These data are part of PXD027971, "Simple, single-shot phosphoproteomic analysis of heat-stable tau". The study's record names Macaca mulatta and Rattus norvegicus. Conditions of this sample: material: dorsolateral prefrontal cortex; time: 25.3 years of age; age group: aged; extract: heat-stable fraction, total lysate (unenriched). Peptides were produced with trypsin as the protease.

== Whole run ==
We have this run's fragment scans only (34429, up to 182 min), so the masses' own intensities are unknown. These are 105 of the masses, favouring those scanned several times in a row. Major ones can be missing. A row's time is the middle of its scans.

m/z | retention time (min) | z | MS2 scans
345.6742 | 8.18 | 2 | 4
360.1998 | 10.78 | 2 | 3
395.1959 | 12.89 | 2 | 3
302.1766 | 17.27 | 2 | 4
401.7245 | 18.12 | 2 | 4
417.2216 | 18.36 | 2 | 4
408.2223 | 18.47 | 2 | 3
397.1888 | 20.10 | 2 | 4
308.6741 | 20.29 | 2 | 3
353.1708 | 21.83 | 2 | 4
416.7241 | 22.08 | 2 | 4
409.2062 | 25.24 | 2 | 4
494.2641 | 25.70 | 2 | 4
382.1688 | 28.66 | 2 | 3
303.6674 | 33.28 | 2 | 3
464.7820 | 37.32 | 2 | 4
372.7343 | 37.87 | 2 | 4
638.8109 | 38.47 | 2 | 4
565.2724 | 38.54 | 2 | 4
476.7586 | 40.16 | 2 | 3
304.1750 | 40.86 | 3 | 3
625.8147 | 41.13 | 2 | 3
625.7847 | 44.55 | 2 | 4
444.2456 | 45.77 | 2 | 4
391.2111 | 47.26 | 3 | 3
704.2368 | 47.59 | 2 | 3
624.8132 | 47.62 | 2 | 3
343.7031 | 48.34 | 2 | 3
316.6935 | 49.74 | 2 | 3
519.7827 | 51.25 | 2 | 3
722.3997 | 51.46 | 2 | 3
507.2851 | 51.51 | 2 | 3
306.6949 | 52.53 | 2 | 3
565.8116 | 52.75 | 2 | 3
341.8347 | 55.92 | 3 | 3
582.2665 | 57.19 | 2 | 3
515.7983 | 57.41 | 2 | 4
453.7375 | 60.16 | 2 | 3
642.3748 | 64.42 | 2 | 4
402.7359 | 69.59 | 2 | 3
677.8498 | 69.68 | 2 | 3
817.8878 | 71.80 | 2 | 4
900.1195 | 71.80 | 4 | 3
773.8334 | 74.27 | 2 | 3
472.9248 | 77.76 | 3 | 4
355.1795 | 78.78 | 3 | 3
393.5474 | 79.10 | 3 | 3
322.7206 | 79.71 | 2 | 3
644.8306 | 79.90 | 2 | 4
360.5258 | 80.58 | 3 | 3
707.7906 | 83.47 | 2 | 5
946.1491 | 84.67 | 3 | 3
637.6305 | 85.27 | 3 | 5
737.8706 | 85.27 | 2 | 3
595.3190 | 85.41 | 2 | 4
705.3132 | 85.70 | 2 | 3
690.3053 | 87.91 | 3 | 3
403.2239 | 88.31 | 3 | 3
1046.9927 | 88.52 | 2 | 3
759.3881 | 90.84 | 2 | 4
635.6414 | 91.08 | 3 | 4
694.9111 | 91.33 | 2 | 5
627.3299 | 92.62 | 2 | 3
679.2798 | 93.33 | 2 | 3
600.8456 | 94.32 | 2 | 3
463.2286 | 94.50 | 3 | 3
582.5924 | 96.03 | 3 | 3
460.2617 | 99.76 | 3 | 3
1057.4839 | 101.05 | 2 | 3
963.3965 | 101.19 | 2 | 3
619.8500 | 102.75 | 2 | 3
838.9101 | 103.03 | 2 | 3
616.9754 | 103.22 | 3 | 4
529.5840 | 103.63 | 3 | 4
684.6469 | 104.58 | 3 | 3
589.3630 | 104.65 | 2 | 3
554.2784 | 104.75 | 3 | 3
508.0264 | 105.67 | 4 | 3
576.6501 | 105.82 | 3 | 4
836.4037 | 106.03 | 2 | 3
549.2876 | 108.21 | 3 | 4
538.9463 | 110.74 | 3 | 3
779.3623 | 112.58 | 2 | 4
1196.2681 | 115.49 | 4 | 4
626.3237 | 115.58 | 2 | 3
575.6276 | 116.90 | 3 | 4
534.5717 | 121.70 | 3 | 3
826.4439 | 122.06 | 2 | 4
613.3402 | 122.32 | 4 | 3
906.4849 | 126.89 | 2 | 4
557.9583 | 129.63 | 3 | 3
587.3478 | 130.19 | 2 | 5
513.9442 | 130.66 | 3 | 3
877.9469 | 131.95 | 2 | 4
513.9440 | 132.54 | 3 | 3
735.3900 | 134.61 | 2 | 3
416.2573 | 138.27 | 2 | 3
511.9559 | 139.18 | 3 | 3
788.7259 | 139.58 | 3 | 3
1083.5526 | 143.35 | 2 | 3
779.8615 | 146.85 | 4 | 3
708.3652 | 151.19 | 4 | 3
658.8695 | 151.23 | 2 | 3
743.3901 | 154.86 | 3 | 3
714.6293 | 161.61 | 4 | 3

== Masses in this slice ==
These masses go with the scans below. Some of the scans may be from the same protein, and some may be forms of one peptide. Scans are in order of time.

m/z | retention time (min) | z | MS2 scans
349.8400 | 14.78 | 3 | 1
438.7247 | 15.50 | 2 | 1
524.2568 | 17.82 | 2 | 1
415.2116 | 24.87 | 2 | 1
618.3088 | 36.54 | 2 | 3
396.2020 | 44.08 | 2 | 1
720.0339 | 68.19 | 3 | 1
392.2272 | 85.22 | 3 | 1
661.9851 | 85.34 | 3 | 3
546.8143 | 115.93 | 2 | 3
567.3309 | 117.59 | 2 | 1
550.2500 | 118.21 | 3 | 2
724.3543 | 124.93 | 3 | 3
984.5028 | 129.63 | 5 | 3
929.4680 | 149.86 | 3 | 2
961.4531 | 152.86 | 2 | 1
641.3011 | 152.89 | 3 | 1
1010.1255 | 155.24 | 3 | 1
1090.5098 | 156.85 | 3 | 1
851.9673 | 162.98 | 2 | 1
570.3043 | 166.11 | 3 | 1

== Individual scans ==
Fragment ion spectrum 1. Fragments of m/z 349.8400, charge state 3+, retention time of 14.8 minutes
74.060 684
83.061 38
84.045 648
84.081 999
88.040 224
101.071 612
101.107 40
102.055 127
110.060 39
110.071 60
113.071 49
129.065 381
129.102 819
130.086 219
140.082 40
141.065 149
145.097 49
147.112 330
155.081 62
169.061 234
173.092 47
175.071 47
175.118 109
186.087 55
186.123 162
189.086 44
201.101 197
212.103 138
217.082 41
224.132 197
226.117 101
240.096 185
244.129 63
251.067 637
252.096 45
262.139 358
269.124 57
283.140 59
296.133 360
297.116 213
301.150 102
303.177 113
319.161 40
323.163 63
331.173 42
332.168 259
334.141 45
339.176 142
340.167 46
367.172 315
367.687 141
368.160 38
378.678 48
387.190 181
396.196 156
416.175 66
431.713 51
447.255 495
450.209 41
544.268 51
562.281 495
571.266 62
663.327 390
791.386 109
Sequences that fit:
  QGAGATN(deam)GKDK: 0.99
From: Purkinje cell protein 4 (PCP4, H9EPH8)
Ion assignments:
74.060	y1^2+
84.045	immonium Q-17
84.081	immonium K-17
88.040	immonium D
101.071	a1
101.107	immonium K
129.065	internal GA
129.102	y1-18
130.086	y1-17
145.097	internal AT-28
147.112	y1
155.081	internal AT-18
169.061	b2-17
173.092	internal AT
186.087	b2
186.123	internal GK
189.086	internal TN(deam)-28
217.082	internal TN(deam)
224.132	y4^2+
240.096	b3-17
244.129	y2-18
262.139	y2
296.133	b4-18
297.116	b4-17
301.150	internal N(deam)GK
323.163	y6-18^2+
332.168	y6^2+
367.172	b5-18
367.687	y7^2+
387.190	y8-18^2+
396.196	y8^2+
416.175	internal N(deam)GKD
431.713	y9^2+
447.255	y4
544.268	y5-18
562.281	y5
663.327	y6
791.386	y8

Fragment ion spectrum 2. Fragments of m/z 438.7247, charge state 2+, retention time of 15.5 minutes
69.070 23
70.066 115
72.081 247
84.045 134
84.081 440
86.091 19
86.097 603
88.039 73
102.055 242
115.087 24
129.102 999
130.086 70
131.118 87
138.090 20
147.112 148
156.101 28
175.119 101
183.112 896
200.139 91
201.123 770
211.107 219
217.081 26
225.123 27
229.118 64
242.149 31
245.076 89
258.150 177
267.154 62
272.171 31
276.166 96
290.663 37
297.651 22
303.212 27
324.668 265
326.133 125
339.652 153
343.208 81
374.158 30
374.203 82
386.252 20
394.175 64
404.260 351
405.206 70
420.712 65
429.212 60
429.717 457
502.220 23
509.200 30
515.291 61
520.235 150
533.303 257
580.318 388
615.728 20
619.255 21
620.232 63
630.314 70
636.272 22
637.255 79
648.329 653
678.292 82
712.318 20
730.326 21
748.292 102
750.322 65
Sequences that fit:
  EVDETRK: 0.99
From: Prefoldin subunit 2 (PFDN2, F6V169)
Ion assignments:
72.081	immonium V
84.045	immonium E-18
84.081	immonium K-17
88.039	immonium D
102.055	a1
129.102	y1-18
130.086	y1-17
147.112	y1
201.123	a2
211.107	b2-18
217.081	internal DE-28
229.118	b2
245.076	internal DE
258.150	y4-18^2+
267.154	y4^2+
303.212	y2
324.668	y5^2+
326.133	b3-18
374.203	y6^2+
386.252	y3-18
404.260	y3
429.717	prec-18^2+
502.220	internal DETR
515.291	y4-18
533.303	y4
630.314	y5-18
648.329	y5
712.318	b6-18
730.326	b6

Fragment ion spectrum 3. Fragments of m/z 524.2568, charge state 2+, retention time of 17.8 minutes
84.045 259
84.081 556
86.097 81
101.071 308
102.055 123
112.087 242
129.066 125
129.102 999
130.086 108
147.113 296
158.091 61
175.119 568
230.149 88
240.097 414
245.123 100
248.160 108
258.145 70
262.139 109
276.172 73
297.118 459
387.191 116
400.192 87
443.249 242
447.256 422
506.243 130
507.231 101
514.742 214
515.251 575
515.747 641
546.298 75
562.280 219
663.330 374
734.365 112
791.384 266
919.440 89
Same neutral mass as scan 1, in a different charge state, but 3 min later. Recurring here: that scan's y1, y2, y4, y5, y6 and y8.
Sequences that fit:
  QGAGATN(deam)GKDK: 0.99
From: Purkinje cell protein 4 (PCP4, H9EPH8)
Ion assignments:
84.045	immonium Q-17
84.081	immonium K-17
101.071	a1
129.066	internal GA
129.102	y1-18
130.086	y1-17
147.113	y1
158.091	a2
240.097	b3-17
262.139	y2
297.118	b4-17
387.191	y8-18^2+
447.256	y4
515.251	prec-18^2+
515.747	prec-17^2+
562.280	y5
663.330	y6
734.365	y7
791.384	y8
919.440	y10

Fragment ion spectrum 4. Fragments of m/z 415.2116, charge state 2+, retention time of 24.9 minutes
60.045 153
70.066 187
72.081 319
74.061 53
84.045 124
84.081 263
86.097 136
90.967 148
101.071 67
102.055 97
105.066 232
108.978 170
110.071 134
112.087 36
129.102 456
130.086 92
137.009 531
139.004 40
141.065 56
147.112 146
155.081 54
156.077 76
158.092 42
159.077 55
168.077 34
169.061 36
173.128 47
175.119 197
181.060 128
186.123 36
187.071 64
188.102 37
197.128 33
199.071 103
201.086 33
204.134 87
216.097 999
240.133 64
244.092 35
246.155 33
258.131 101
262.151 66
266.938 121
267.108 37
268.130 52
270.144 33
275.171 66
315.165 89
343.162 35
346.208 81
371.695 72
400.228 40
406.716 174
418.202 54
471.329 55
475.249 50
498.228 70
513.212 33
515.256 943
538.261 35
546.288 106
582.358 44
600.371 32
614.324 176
Sequences that fit:
  SQVPGGER: 0.95
From: Protein FAM195B (EGK_09100, G7NHA3)
Ion assignments:
60.045	a1
70.066	immonium P
72.081	immonium V
84.045	immonium E-18
101.071	immonium Q
102.055	immonium E
112.087	immonium R-17
155.081	internal PG
158.092	y1-17
159.077	internal GE-28
169.061	internal GE-18
175.119	y1
187.071	internal GE
188.102	a2
197.128	internal VP
199.071	b2-17
216.097	b2
244.092	internal GGE
258.131	y5^2+
315.165	b3
371.695	y7^2+
418.202	y4
498.228	y5-17
515.256	y5
614.324	y6

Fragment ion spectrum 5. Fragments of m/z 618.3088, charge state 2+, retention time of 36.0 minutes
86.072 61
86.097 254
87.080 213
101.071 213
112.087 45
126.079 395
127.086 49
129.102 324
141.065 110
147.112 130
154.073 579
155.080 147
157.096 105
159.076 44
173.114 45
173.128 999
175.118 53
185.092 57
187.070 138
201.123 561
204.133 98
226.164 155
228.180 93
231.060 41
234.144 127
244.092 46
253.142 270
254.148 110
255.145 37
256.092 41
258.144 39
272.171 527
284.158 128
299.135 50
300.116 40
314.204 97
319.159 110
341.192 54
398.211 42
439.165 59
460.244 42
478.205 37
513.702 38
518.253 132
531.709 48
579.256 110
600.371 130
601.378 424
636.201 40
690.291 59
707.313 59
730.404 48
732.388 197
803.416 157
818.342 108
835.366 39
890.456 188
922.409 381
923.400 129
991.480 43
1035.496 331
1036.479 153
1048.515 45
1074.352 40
Sequences that fit:
  TVLSQQTEDSK: 0.99
From: Ankyrin-3 (EGK_19834, G7N2F0)
Ion assignments:
86.097	immonium L/I
101.071	immonium Q
129.102	y1-18
147.112	y1
173.128	a2
201.123	b2
234.144	y2
314.204	b3
478.205	y4
518.253	y9^2+
579.256	y5
690.291	y6-17
707.313	y6
818.342	y7-17
835.366	y7
922.409	y8
1035.496	y9

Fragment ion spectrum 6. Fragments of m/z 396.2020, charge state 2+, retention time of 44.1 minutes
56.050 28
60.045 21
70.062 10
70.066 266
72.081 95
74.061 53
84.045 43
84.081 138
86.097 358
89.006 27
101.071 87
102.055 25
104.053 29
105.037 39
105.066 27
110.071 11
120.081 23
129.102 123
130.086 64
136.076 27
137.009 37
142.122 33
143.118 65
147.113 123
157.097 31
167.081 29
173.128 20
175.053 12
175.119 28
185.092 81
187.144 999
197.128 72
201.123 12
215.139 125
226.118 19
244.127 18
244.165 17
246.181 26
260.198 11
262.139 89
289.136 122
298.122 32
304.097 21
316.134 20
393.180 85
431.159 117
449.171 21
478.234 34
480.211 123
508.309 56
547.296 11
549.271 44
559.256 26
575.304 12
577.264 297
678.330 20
Sequences that fit:
  TLPSMDK: 0.99
From: Synergin gamma (SYNRG, H9Z4W9)
Ion assignments:
60.045	immonium S
70.066	immonium P
74.061	a1
84.081	immonium K-17
86.097	immonium L/I
104.053	immonium M
129.102	y1-18
130.086	y1-17
147.113	y1
157.097	internal PS-28
167.081	internal PS-18
185.092	internal PS
187.144	a2
197.128	b2-18
215.139	b2
244.127	y2-18
262.139	y2
289.136	y5^2+
298.122	internal PSM-18
316.134	internal PSM
393.180	y3
431.159	internal PSMD
480.211	y4
559.256	y5-18
577.264	y5

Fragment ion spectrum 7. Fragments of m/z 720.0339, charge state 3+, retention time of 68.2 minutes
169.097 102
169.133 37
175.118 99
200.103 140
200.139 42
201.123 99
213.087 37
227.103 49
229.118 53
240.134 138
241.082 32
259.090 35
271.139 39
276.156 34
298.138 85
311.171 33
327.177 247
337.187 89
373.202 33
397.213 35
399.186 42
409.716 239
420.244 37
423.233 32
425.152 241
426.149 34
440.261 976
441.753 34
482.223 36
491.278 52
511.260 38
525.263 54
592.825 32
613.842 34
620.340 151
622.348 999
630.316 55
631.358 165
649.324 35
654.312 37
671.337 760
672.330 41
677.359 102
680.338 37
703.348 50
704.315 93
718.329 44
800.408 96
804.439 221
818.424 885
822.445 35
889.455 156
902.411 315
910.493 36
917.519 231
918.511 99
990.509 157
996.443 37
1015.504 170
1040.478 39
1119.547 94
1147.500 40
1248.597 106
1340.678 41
Sequences that fit:
  EKKPAEQVEETAPTEATATK: 0.90
From: Mitochondrial intermembrane space import and assembly protein 40 (EGK_20377, G7NST1)
Ion assignments:
240.134	b2-18
298.138	internal PAE
397.213	b7-18^2+
399.186	internal ETAP
409.716	y8^2+
420.244	y4
491.278	y5
511.260	b9-18^2+
525.263	internal PAEQV
654.312	internal PAEQVE
703.348	y7-18
800.408	y8-18
818.424	y8
889.455	y9
910.493	b8
990.509	y10
1119.547	y11
1248.597	y12
1340.678	b12

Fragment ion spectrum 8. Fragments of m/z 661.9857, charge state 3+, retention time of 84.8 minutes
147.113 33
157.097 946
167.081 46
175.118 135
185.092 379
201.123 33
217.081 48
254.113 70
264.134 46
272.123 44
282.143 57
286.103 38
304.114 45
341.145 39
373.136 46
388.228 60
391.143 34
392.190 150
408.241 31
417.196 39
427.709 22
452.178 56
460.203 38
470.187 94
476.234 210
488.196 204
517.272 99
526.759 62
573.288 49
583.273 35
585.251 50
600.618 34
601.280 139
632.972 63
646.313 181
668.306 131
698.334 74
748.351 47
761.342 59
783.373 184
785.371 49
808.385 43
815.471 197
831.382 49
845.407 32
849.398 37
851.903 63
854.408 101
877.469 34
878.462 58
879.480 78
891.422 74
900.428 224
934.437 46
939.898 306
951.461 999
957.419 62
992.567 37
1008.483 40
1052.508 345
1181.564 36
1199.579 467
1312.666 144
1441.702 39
Sequences that fit:
  SPPSSSEIFTPAHEENVR: 0.99
From: Protein FAM195B (EGK_09100, G7NHA3)
Ion assignments:
157.097	a2
167.081	b2-18
175.118	y1
185.092	b2
217.081	internal SE
254.113	internal PSS-18
264.134	b3-18
272.123	internal PSS
282.143	b3
286.103	internal SSE-18
304.114	internal SSE
373.136	internal EEN
388.228	y3
391.143	internal SSSE
392.190	y6^2+
417.196	internal SSEI
427.709	y7^2+
476.234	y8^2+
488.196	internal PSSSE
517.272	y4
526.759	y9^2+
585.251	internal PPSSSE
600.618	y16^3+
601.280	internal PSSSEI
632.972	y17^3+
646.313	y5
783.373	y6
785.371	b8
808.385	y14^2+
851.903	y15^2+
854.408	y7
891.422	y16-18^2+
900.428	y16^2+
934.437	y8-17
951.461	y8
1052.508	y9
1181.564	y10-18
1199.579	y10
1312.666	y11
1441.702	y12

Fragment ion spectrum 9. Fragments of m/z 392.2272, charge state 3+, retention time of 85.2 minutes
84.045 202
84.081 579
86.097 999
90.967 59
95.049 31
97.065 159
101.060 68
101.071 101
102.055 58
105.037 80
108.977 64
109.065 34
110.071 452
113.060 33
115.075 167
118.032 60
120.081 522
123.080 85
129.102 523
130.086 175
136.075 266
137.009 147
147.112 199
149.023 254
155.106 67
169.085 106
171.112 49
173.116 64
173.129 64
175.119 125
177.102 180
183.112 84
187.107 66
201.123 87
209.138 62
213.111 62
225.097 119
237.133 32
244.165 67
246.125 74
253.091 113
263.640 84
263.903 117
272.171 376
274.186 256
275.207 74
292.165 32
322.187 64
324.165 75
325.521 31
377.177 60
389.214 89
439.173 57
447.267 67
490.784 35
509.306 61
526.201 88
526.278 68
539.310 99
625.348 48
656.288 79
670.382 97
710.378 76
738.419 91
Sequences that fit:
  LSHVLVHDVR: 0.99
From: Ankyrin-3 (EGK_19834, G7N2F0)
Ion assignments:
86.097	immonium L/I
110.071	immonium H
173.129	a2
175.119	y1
183.112	b2-18
201.123	b2
263.640	y4^2+
274.186	y2
324.165	internal SHV
325.521	y8^3+
389.214	y3
526.278	y4
625.348	y5
738.419	y6

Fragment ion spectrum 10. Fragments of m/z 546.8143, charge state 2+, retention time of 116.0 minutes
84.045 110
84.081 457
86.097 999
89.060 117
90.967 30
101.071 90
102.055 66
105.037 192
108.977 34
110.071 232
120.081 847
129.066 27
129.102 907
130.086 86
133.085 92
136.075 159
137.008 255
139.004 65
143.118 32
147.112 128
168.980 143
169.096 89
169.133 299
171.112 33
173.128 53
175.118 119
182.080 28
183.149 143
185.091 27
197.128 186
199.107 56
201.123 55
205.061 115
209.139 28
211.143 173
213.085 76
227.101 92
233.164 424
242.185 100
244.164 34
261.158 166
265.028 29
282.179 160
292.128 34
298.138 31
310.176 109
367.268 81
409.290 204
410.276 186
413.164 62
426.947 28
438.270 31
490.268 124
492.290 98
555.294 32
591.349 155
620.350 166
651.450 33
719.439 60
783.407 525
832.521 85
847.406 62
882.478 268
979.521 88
Sequences that fit:
  LPVYQVFAR: 0.99
From: Ankyrin-3 (EGK_19834, G7N2F0)
Ion assignments:
84.045	immonium Q-17
86.097	immonium L/I
101.071	immonium Q
120.081	immonium F
136.075	immonium Y
175.118	y1
183.149	a2
211.143	b2
490.268	y8^2+
492.290	y4
620.350	y5
783.407	y6
882.478	y7
979.521	y8

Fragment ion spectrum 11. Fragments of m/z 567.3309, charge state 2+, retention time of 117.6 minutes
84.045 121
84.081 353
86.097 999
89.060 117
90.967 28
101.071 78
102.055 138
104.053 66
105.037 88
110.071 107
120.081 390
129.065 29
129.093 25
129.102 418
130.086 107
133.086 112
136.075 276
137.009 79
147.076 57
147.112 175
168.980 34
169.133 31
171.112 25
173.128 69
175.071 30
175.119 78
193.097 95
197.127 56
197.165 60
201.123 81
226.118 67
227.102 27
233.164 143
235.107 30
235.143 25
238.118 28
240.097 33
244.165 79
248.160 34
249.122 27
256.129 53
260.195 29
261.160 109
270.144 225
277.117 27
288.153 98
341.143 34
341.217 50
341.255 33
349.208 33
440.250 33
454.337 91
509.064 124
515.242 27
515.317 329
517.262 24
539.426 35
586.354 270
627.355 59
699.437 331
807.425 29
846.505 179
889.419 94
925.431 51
Sequences that fit:
  SSLFLAPSALK: 0.99
From: Ankyrin-3 (EGK_19834, G7N2F0)
Ion assignments:
84.081	immonium K-17
86.097	immonium L/I
120.081	immonium F
129.102	y1-18
130.086	y1-17
147.076	a2
147.112	y1
173.128	internal SL-28
175.071	b2
201.123	internal SL
233.164	internal LF-28
238.118	internal APS-18
256.129	internal APS
260.195	y2
261.160	internal LF
270.144	b3-18
288.153	b3
341.217	y7-18^2+
515.317	y5
586.354	y6
699.437	y7
846.505	y8

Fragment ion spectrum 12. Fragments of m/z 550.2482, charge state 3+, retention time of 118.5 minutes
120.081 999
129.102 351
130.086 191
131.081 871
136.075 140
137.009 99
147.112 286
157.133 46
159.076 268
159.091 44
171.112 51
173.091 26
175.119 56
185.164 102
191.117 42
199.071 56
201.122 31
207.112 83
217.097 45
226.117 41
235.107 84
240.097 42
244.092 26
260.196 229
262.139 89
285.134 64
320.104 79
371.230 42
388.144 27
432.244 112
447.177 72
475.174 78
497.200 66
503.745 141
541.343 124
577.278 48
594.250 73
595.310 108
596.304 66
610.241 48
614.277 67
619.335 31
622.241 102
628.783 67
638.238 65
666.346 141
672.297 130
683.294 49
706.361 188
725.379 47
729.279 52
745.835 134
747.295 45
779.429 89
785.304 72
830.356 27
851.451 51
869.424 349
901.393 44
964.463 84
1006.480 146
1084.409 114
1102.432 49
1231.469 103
Sequences that fit:
  SAFSCFHYSTEEIK: 0.99
From: Mitochondrial intermembrane space import and assembly protein 40 (EGK_20377, G7NST1)
Ion assignments:
120.081	immonium F
129.102	y1-18
130.086	y1-17
131.081	a2
136.075	immonium Y
147.112	y1
159.076	b2
207.112	internal FS-28
217.097	internal FS-18
235.107	internal FS
260.196	y2
285.134	internal FH
371.230	y3-18
388.144	internal CFH
475.174	internal SCFH
503.745	y8^2+
577.278	y9^2+
619.335	y5
628.783	y10^2+
672.297	y11^2+
706.361	y6
745.835	y12^2+
869.424	y7
1006.480	y8

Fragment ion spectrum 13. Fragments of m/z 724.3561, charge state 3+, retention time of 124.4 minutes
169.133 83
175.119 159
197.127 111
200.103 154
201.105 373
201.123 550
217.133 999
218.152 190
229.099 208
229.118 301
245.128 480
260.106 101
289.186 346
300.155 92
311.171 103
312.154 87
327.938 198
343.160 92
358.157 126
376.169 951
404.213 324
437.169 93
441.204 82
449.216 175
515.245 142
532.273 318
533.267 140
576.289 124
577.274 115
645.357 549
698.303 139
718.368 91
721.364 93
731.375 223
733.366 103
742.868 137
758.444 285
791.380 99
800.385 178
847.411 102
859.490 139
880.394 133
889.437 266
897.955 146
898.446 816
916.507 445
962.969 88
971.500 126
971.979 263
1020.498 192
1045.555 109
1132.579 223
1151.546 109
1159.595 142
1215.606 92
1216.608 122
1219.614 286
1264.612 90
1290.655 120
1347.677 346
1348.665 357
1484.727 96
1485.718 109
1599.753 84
Sequences that fit: unidentified

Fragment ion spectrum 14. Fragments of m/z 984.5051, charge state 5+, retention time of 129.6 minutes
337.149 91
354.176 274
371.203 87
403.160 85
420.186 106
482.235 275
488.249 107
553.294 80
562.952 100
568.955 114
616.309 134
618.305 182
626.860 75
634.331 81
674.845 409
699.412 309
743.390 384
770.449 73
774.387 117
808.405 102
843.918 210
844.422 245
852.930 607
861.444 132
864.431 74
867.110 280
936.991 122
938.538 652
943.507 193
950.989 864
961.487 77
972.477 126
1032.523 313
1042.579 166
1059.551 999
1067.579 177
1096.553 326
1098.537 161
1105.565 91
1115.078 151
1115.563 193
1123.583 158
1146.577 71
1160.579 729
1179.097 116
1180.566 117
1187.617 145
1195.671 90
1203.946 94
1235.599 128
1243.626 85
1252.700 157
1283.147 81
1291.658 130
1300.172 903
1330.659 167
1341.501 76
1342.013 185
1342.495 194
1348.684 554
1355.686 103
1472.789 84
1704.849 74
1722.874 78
Sequences that fit: no reliable match

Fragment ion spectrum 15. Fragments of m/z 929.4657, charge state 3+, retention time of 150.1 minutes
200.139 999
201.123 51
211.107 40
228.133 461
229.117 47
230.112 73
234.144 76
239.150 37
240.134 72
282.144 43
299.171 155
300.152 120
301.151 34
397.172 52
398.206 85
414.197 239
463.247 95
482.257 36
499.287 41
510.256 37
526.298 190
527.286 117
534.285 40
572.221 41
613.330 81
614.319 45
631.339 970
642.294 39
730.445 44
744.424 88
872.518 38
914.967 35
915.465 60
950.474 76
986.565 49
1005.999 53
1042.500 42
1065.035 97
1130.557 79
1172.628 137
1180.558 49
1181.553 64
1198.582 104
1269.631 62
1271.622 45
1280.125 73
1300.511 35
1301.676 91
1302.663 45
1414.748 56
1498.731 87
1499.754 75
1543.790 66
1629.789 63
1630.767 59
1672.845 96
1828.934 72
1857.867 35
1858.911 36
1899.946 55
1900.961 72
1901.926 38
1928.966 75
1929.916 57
Sequences that fit:
  NIADLMTQAGVEELEGENKIPATQKS: 0.99
From: Heat shock factor-binding protein 1 (HSBP1, F7GKB4)
Ion assignments:
200.139	a2
201.123	internal DL-28
211.107	b2-17
228.133	b2
229.117	internal DL
230.112	internal TQ
234.144	y2
282.144	b3-17
299.171	b3
300.152	internal IAD
301.151	internal TQA
397.172	b4-17
398.206	internal PATQ
414.197	b4
463.247	y4
499.287	a5
510.256	b5-17
526.298	internal PATQK
527.286	b5
534.285	y5
613.330	y6-18
614.319	y6-17
631.339	y6
744.424	y7
872.518	y8
914.967	y17^2+
915.465	y17^2+ M+1
950.474	y18^2+
986.565	y9
1005.999	y19-17^2+
1065.035	y20^2+
1130.557	y21^2+
1172.628	y11
1271.622	y24-17^2+
1280.125	y24^2+
1301.676	y12
1414.748	y13
1543.790	y14
1672.845	y15
1828.934	y17
1899.946	y18
1900.961	y18 M+1

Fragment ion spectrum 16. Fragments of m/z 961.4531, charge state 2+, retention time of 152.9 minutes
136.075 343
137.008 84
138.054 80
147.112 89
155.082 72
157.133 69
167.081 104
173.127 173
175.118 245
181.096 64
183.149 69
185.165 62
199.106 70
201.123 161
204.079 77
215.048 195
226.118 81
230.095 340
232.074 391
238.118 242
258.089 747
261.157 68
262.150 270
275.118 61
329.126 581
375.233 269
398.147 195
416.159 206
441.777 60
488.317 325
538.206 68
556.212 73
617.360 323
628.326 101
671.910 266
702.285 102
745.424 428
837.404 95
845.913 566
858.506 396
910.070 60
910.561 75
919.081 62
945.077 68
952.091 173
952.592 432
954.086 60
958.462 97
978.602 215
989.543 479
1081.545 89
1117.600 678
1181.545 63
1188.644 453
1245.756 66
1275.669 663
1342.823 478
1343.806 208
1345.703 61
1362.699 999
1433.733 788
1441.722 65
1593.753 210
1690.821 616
Sequences that fit:
  AC(cam)PC(cam)ASSAQMLQELLSR: 0.99
From: Tenascin-R (TNR, F6QQZ0)
Ion assignments:
173.127	internal LS-28
175.118	y1
201.123	internal LS
204.079	a2
230.095	internal C(cam)P-28
232.074	b2
258.089	internal C(cam)P
262.150	y2
329.126	b3
375.233	y3
416.159	internal PC(cam)AS
488.317	y4
617.360	y5
745.424	y6
837.404	y15-17^2+
845.913	y15^2+
858.506	y7
989.543	y8
1117.600	y9
1188.644	y10
1275.669	y11
1362.699	y12
1433.733	y13
1593.753	y14
1690.821	y15

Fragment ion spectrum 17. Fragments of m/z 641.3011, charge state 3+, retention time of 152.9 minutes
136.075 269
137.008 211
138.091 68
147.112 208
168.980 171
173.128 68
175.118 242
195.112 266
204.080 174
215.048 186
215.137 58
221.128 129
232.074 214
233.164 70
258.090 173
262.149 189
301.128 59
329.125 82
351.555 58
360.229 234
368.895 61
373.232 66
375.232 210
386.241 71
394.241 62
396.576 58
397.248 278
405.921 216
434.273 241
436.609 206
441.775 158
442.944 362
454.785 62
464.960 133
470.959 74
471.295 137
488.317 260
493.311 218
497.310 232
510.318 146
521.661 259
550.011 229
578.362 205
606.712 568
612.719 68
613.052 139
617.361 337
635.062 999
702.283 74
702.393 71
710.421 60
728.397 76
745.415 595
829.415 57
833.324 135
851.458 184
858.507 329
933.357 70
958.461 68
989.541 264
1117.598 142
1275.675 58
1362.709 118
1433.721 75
Same neutral mass as scan 16, in a different charge state and at about the same time. Shared peaks include that scan's y5, y6, y7, y8, y9, y11, y12 and y13.
Sequences that fit:
  AC(cam)PC(cam)ASSAQMLQELLSR: 0.99
From: Tenascin-R (TNR, F6QQZ0)
Ion assignments:
175.118	y1
204.080	a2
232.074	b2
262.149	y2
301.128	a3
329.125	b3
375.232	y3
471.295	y4-17
488.317	y4
617.361	y5
728.397	y6-17
745.415	y6
858.507	y7
933.357	b9
989.541	y8
1117.598	y9
1275.675	y11
1362.709	y12
1433.721	y13

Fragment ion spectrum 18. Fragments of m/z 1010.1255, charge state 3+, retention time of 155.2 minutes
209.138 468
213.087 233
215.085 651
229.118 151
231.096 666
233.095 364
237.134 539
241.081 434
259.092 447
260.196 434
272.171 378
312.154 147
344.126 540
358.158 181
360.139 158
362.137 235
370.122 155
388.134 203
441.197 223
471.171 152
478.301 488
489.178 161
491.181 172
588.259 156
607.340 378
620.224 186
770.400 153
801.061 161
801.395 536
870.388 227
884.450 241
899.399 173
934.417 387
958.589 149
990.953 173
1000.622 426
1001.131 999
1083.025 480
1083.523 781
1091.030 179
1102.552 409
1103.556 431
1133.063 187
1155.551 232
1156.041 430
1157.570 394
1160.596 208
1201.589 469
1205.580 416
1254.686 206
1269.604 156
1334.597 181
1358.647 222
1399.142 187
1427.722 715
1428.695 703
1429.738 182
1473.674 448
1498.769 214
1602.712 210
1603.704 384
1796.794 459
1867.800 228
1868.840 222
Sequences that fit:
  MTEEEVETVLAGHEDSNGCINYEAFLK: 0.99
From: Myosin light chain 6B (MYL6B, A0A1D5QK52)
Ion assignments:
215.085	b2-18
233.095	b2
260.196	y2
344.126	b3-18
360.139	internal TEE
362.137	b3
370.122	internal EEE-18
388.134	internal EEE
478.301	y4
491.181	b4
607.340	y5
620.224	b5
770.400	y6
870.388	y15^2+
884.450	y7
934.417	y17^2+
990.953	y18^2+
1083.523	y9-17
1091.030	y20^2+
1155.551	y21^2+
1157.570	y10
1269.604	y23^2+
1358.647	y12
1473.674	y13
1602.712	y14
1603.704	y14 M+1
1796.794	y16
1867.800	y17

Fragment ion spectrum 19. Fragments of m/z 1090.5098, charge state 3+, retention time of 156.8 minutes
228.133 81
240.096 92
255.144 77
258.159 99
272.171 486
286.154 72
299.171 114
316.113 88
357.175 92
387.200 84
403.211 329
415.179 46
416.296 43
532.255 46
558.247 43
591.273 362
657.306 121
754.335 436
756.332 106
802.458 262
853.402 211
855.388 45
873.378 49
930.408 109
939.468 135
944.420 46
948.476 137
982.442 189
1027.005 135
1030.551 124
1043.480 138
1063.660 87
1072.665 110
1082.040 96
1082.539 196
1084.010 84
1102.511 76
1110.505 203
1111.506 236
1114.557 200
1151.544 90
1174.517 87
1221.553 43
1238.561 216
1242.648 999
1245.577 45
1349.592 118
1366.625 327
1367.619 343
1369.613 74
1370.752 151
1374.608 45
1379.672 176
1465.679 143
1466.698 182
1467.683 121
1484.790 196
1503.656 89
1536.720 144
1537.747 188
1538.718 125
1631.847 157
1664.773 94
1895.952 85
Sequences that fit: no peptide assigned
Seems to contain ions of: VAEDLESEGLMAEEVQAVQQQEVYGMMPR, charge 3, m/z 1089.51; its peaks: y2 272.171, y3 403.211, b4 415.179, y5 591.273, b6 657.306, y6 754.335, y7 853.402, b8 873.378, b9 930.408, y8 982.442, y9 1110.505, y10 1238.561, y11 1366.625, b13 1374.608, b14 1503.656, y13 1536.720

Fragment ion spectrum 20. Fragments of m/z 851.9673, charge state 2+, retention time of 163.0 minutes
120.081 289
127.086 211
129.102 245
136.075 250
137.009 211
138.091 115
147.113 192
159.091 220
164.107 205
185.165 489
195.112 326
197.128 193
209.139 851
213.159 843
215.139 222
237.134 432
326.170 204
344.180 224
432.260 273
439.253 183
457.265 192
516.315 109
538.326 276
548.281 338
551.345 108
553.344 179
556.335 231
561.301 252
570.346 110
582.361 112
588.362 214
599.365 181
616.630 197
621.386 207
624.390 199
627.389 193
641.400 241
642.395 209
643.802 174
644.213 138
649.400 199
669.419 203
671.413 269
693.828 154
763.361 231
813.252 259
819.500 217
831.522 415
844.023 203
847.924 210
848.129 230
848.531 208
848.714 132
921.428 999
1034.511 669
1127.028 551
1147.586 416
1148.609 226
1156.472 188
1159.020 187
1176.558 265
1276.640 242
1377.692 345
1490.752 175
Sequences that fit:
  VLLTELLASSDEWVK: 0.99
From: Ankyrin-3 (EGK_19834, G7N2F0)
Ion assignments:
129.102	y1-18
147.113	y1
159.091	immonium W
185.165	a2
213.159	b2
326.170	internal LTE-18
344.180	internal LTE
432.260	y3
457.265	internal LLTE
538.326	b5-18
556.335	b5
561.301	y4
669.419	b6
763.361	y6
921.428	y8
1034.511	y9
1147.586	y10
1276.640	y11
1377.692	y12
1490.752	y13

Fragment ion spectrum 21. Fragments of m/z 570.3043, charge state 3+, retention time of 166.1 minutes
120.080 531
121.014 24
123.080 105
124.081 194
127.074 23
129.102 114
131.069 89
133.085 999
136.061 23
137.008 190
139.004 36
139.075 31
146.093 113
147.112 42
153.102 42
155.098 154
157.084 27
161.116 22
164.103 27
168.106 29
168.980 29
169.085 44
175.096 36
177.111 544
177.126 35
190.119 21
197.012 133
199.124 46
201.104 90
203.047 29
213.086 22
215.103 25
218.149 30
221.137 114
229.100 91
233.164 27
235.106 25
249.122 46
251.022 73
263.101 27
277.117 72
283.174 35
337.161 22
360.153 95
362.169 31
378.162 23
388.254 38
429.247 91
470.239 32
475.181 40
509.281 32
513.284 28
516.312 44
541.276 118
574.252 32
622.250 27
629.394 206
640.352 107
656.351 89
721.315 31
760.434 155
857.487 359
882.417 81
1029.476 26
Sequences that fit:
  VDFETFLPMLQAVAK: 0.99
From: Myosin light chain 6B (MYL6B, A0A1D5QK52)
Ion assignments:
120.080	immonium F
129.102	y1-18
147.112	y1
215.103	b2
218.149	y2
360.153	internal FET-18
362.169	b3
378.162	internal FET
388.254	y4
429.247	y8^2+
470.239	internal PMLQ
516.312	y5
541.276	internal PMLQA
574.252	b5-18
629.394	y6
721.315	b6-18
760.434	y7
857.487	y8

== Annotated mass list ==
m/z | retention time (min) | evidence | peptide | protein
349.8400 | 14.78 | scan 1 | QGAGATN(deam)GKDK | PCP4
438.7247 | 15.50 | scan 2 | EVDETRK | PFDN2
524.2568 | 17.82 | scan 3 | QGAGATN(deam)GKDK | PCP4
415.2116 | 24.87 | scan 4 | SQVPGGER | Protein FAM195B (G7NHA3)
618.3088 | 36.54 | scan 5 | TVLSQQTEDSK | Ankyrin-3 (G7N2F0)
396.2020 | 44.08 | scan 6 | TLPSMDK | SYNRG
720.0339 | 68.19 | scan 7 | EKKPAEQVEETAPTEATATK | Mitochondrial intermembrane space import and assembly protein 40 (G7NST1)
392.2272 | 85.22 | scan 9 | LSHVLVHDVR | Ankyrin-3 (G7N2F0)
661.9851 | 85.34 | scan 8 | SPPSSSEIFTPAHEENVR | Protein FAM195B (G7NHA3)
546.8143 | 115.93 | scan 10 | LPVYQVFAR | Ankyrin-3 (G7N2F0)
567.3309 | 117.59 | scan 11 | SSLFLAPSALK | Ankyrin-3 (G7N2F0)
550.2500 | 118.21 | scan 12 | SAFSCFHYSTEEIK | Mitochondrial intermembrane space import and assembly protein 40 (G7NST1)
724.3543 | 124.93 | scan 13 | unknown | -
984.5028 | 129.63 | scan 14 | unknown | -
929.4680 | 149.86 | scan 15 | NIADLMTQAGVEELEGENKIPATQKS | HSBP1
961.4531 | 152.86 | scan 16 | AC(cam)PC(cam)ASSAQMLQELLSR | TNR
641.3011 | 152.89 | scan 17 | AC(cam)PC(cam)ASSAQMLQELLSR | TNR
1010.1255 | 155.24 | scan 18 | MTEEEVETVLAGHEDSNGCINYEAFLK | MYL6B
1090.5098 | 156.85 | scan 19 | unknown | -
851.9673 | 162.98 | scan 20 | VLLTELLASSDEWVK | Ankyrin-3 (G7N2F0)
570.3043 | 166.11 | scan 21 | VDFETFLPMLQAVAK | MYL6B

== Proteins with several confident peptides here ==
- Scans 4 and 8: 2 peptides of Protein FAM195B (EGK_09100, G7NHA3). These scans cover residues 43-60 and 75-82 of its 119 residues.
- Scans 5, 9, 10, 11 and 20: 5 peptides of Ankyrin-3 (EGK_19834, G7N2F0). These scans cover residues 1878-1888, 2634-2648, 2676-2686, 2756-2764 and 2870-2879 of its 4376 residues.
- Scans 7 and 12: 2 peptides of Mitochondrial intermembrane space import and assembly protein 40 (EGK_20377, G7NST1). These scans cover residues 70-83 and 117-136 of its 142 residues.
- Scans 18 and 21: 2 peptides of Myosin light chain 6B (MYL6B, A0A1D5QK52). These scans cover residues 123-137 and 178-204 of its 209 residues.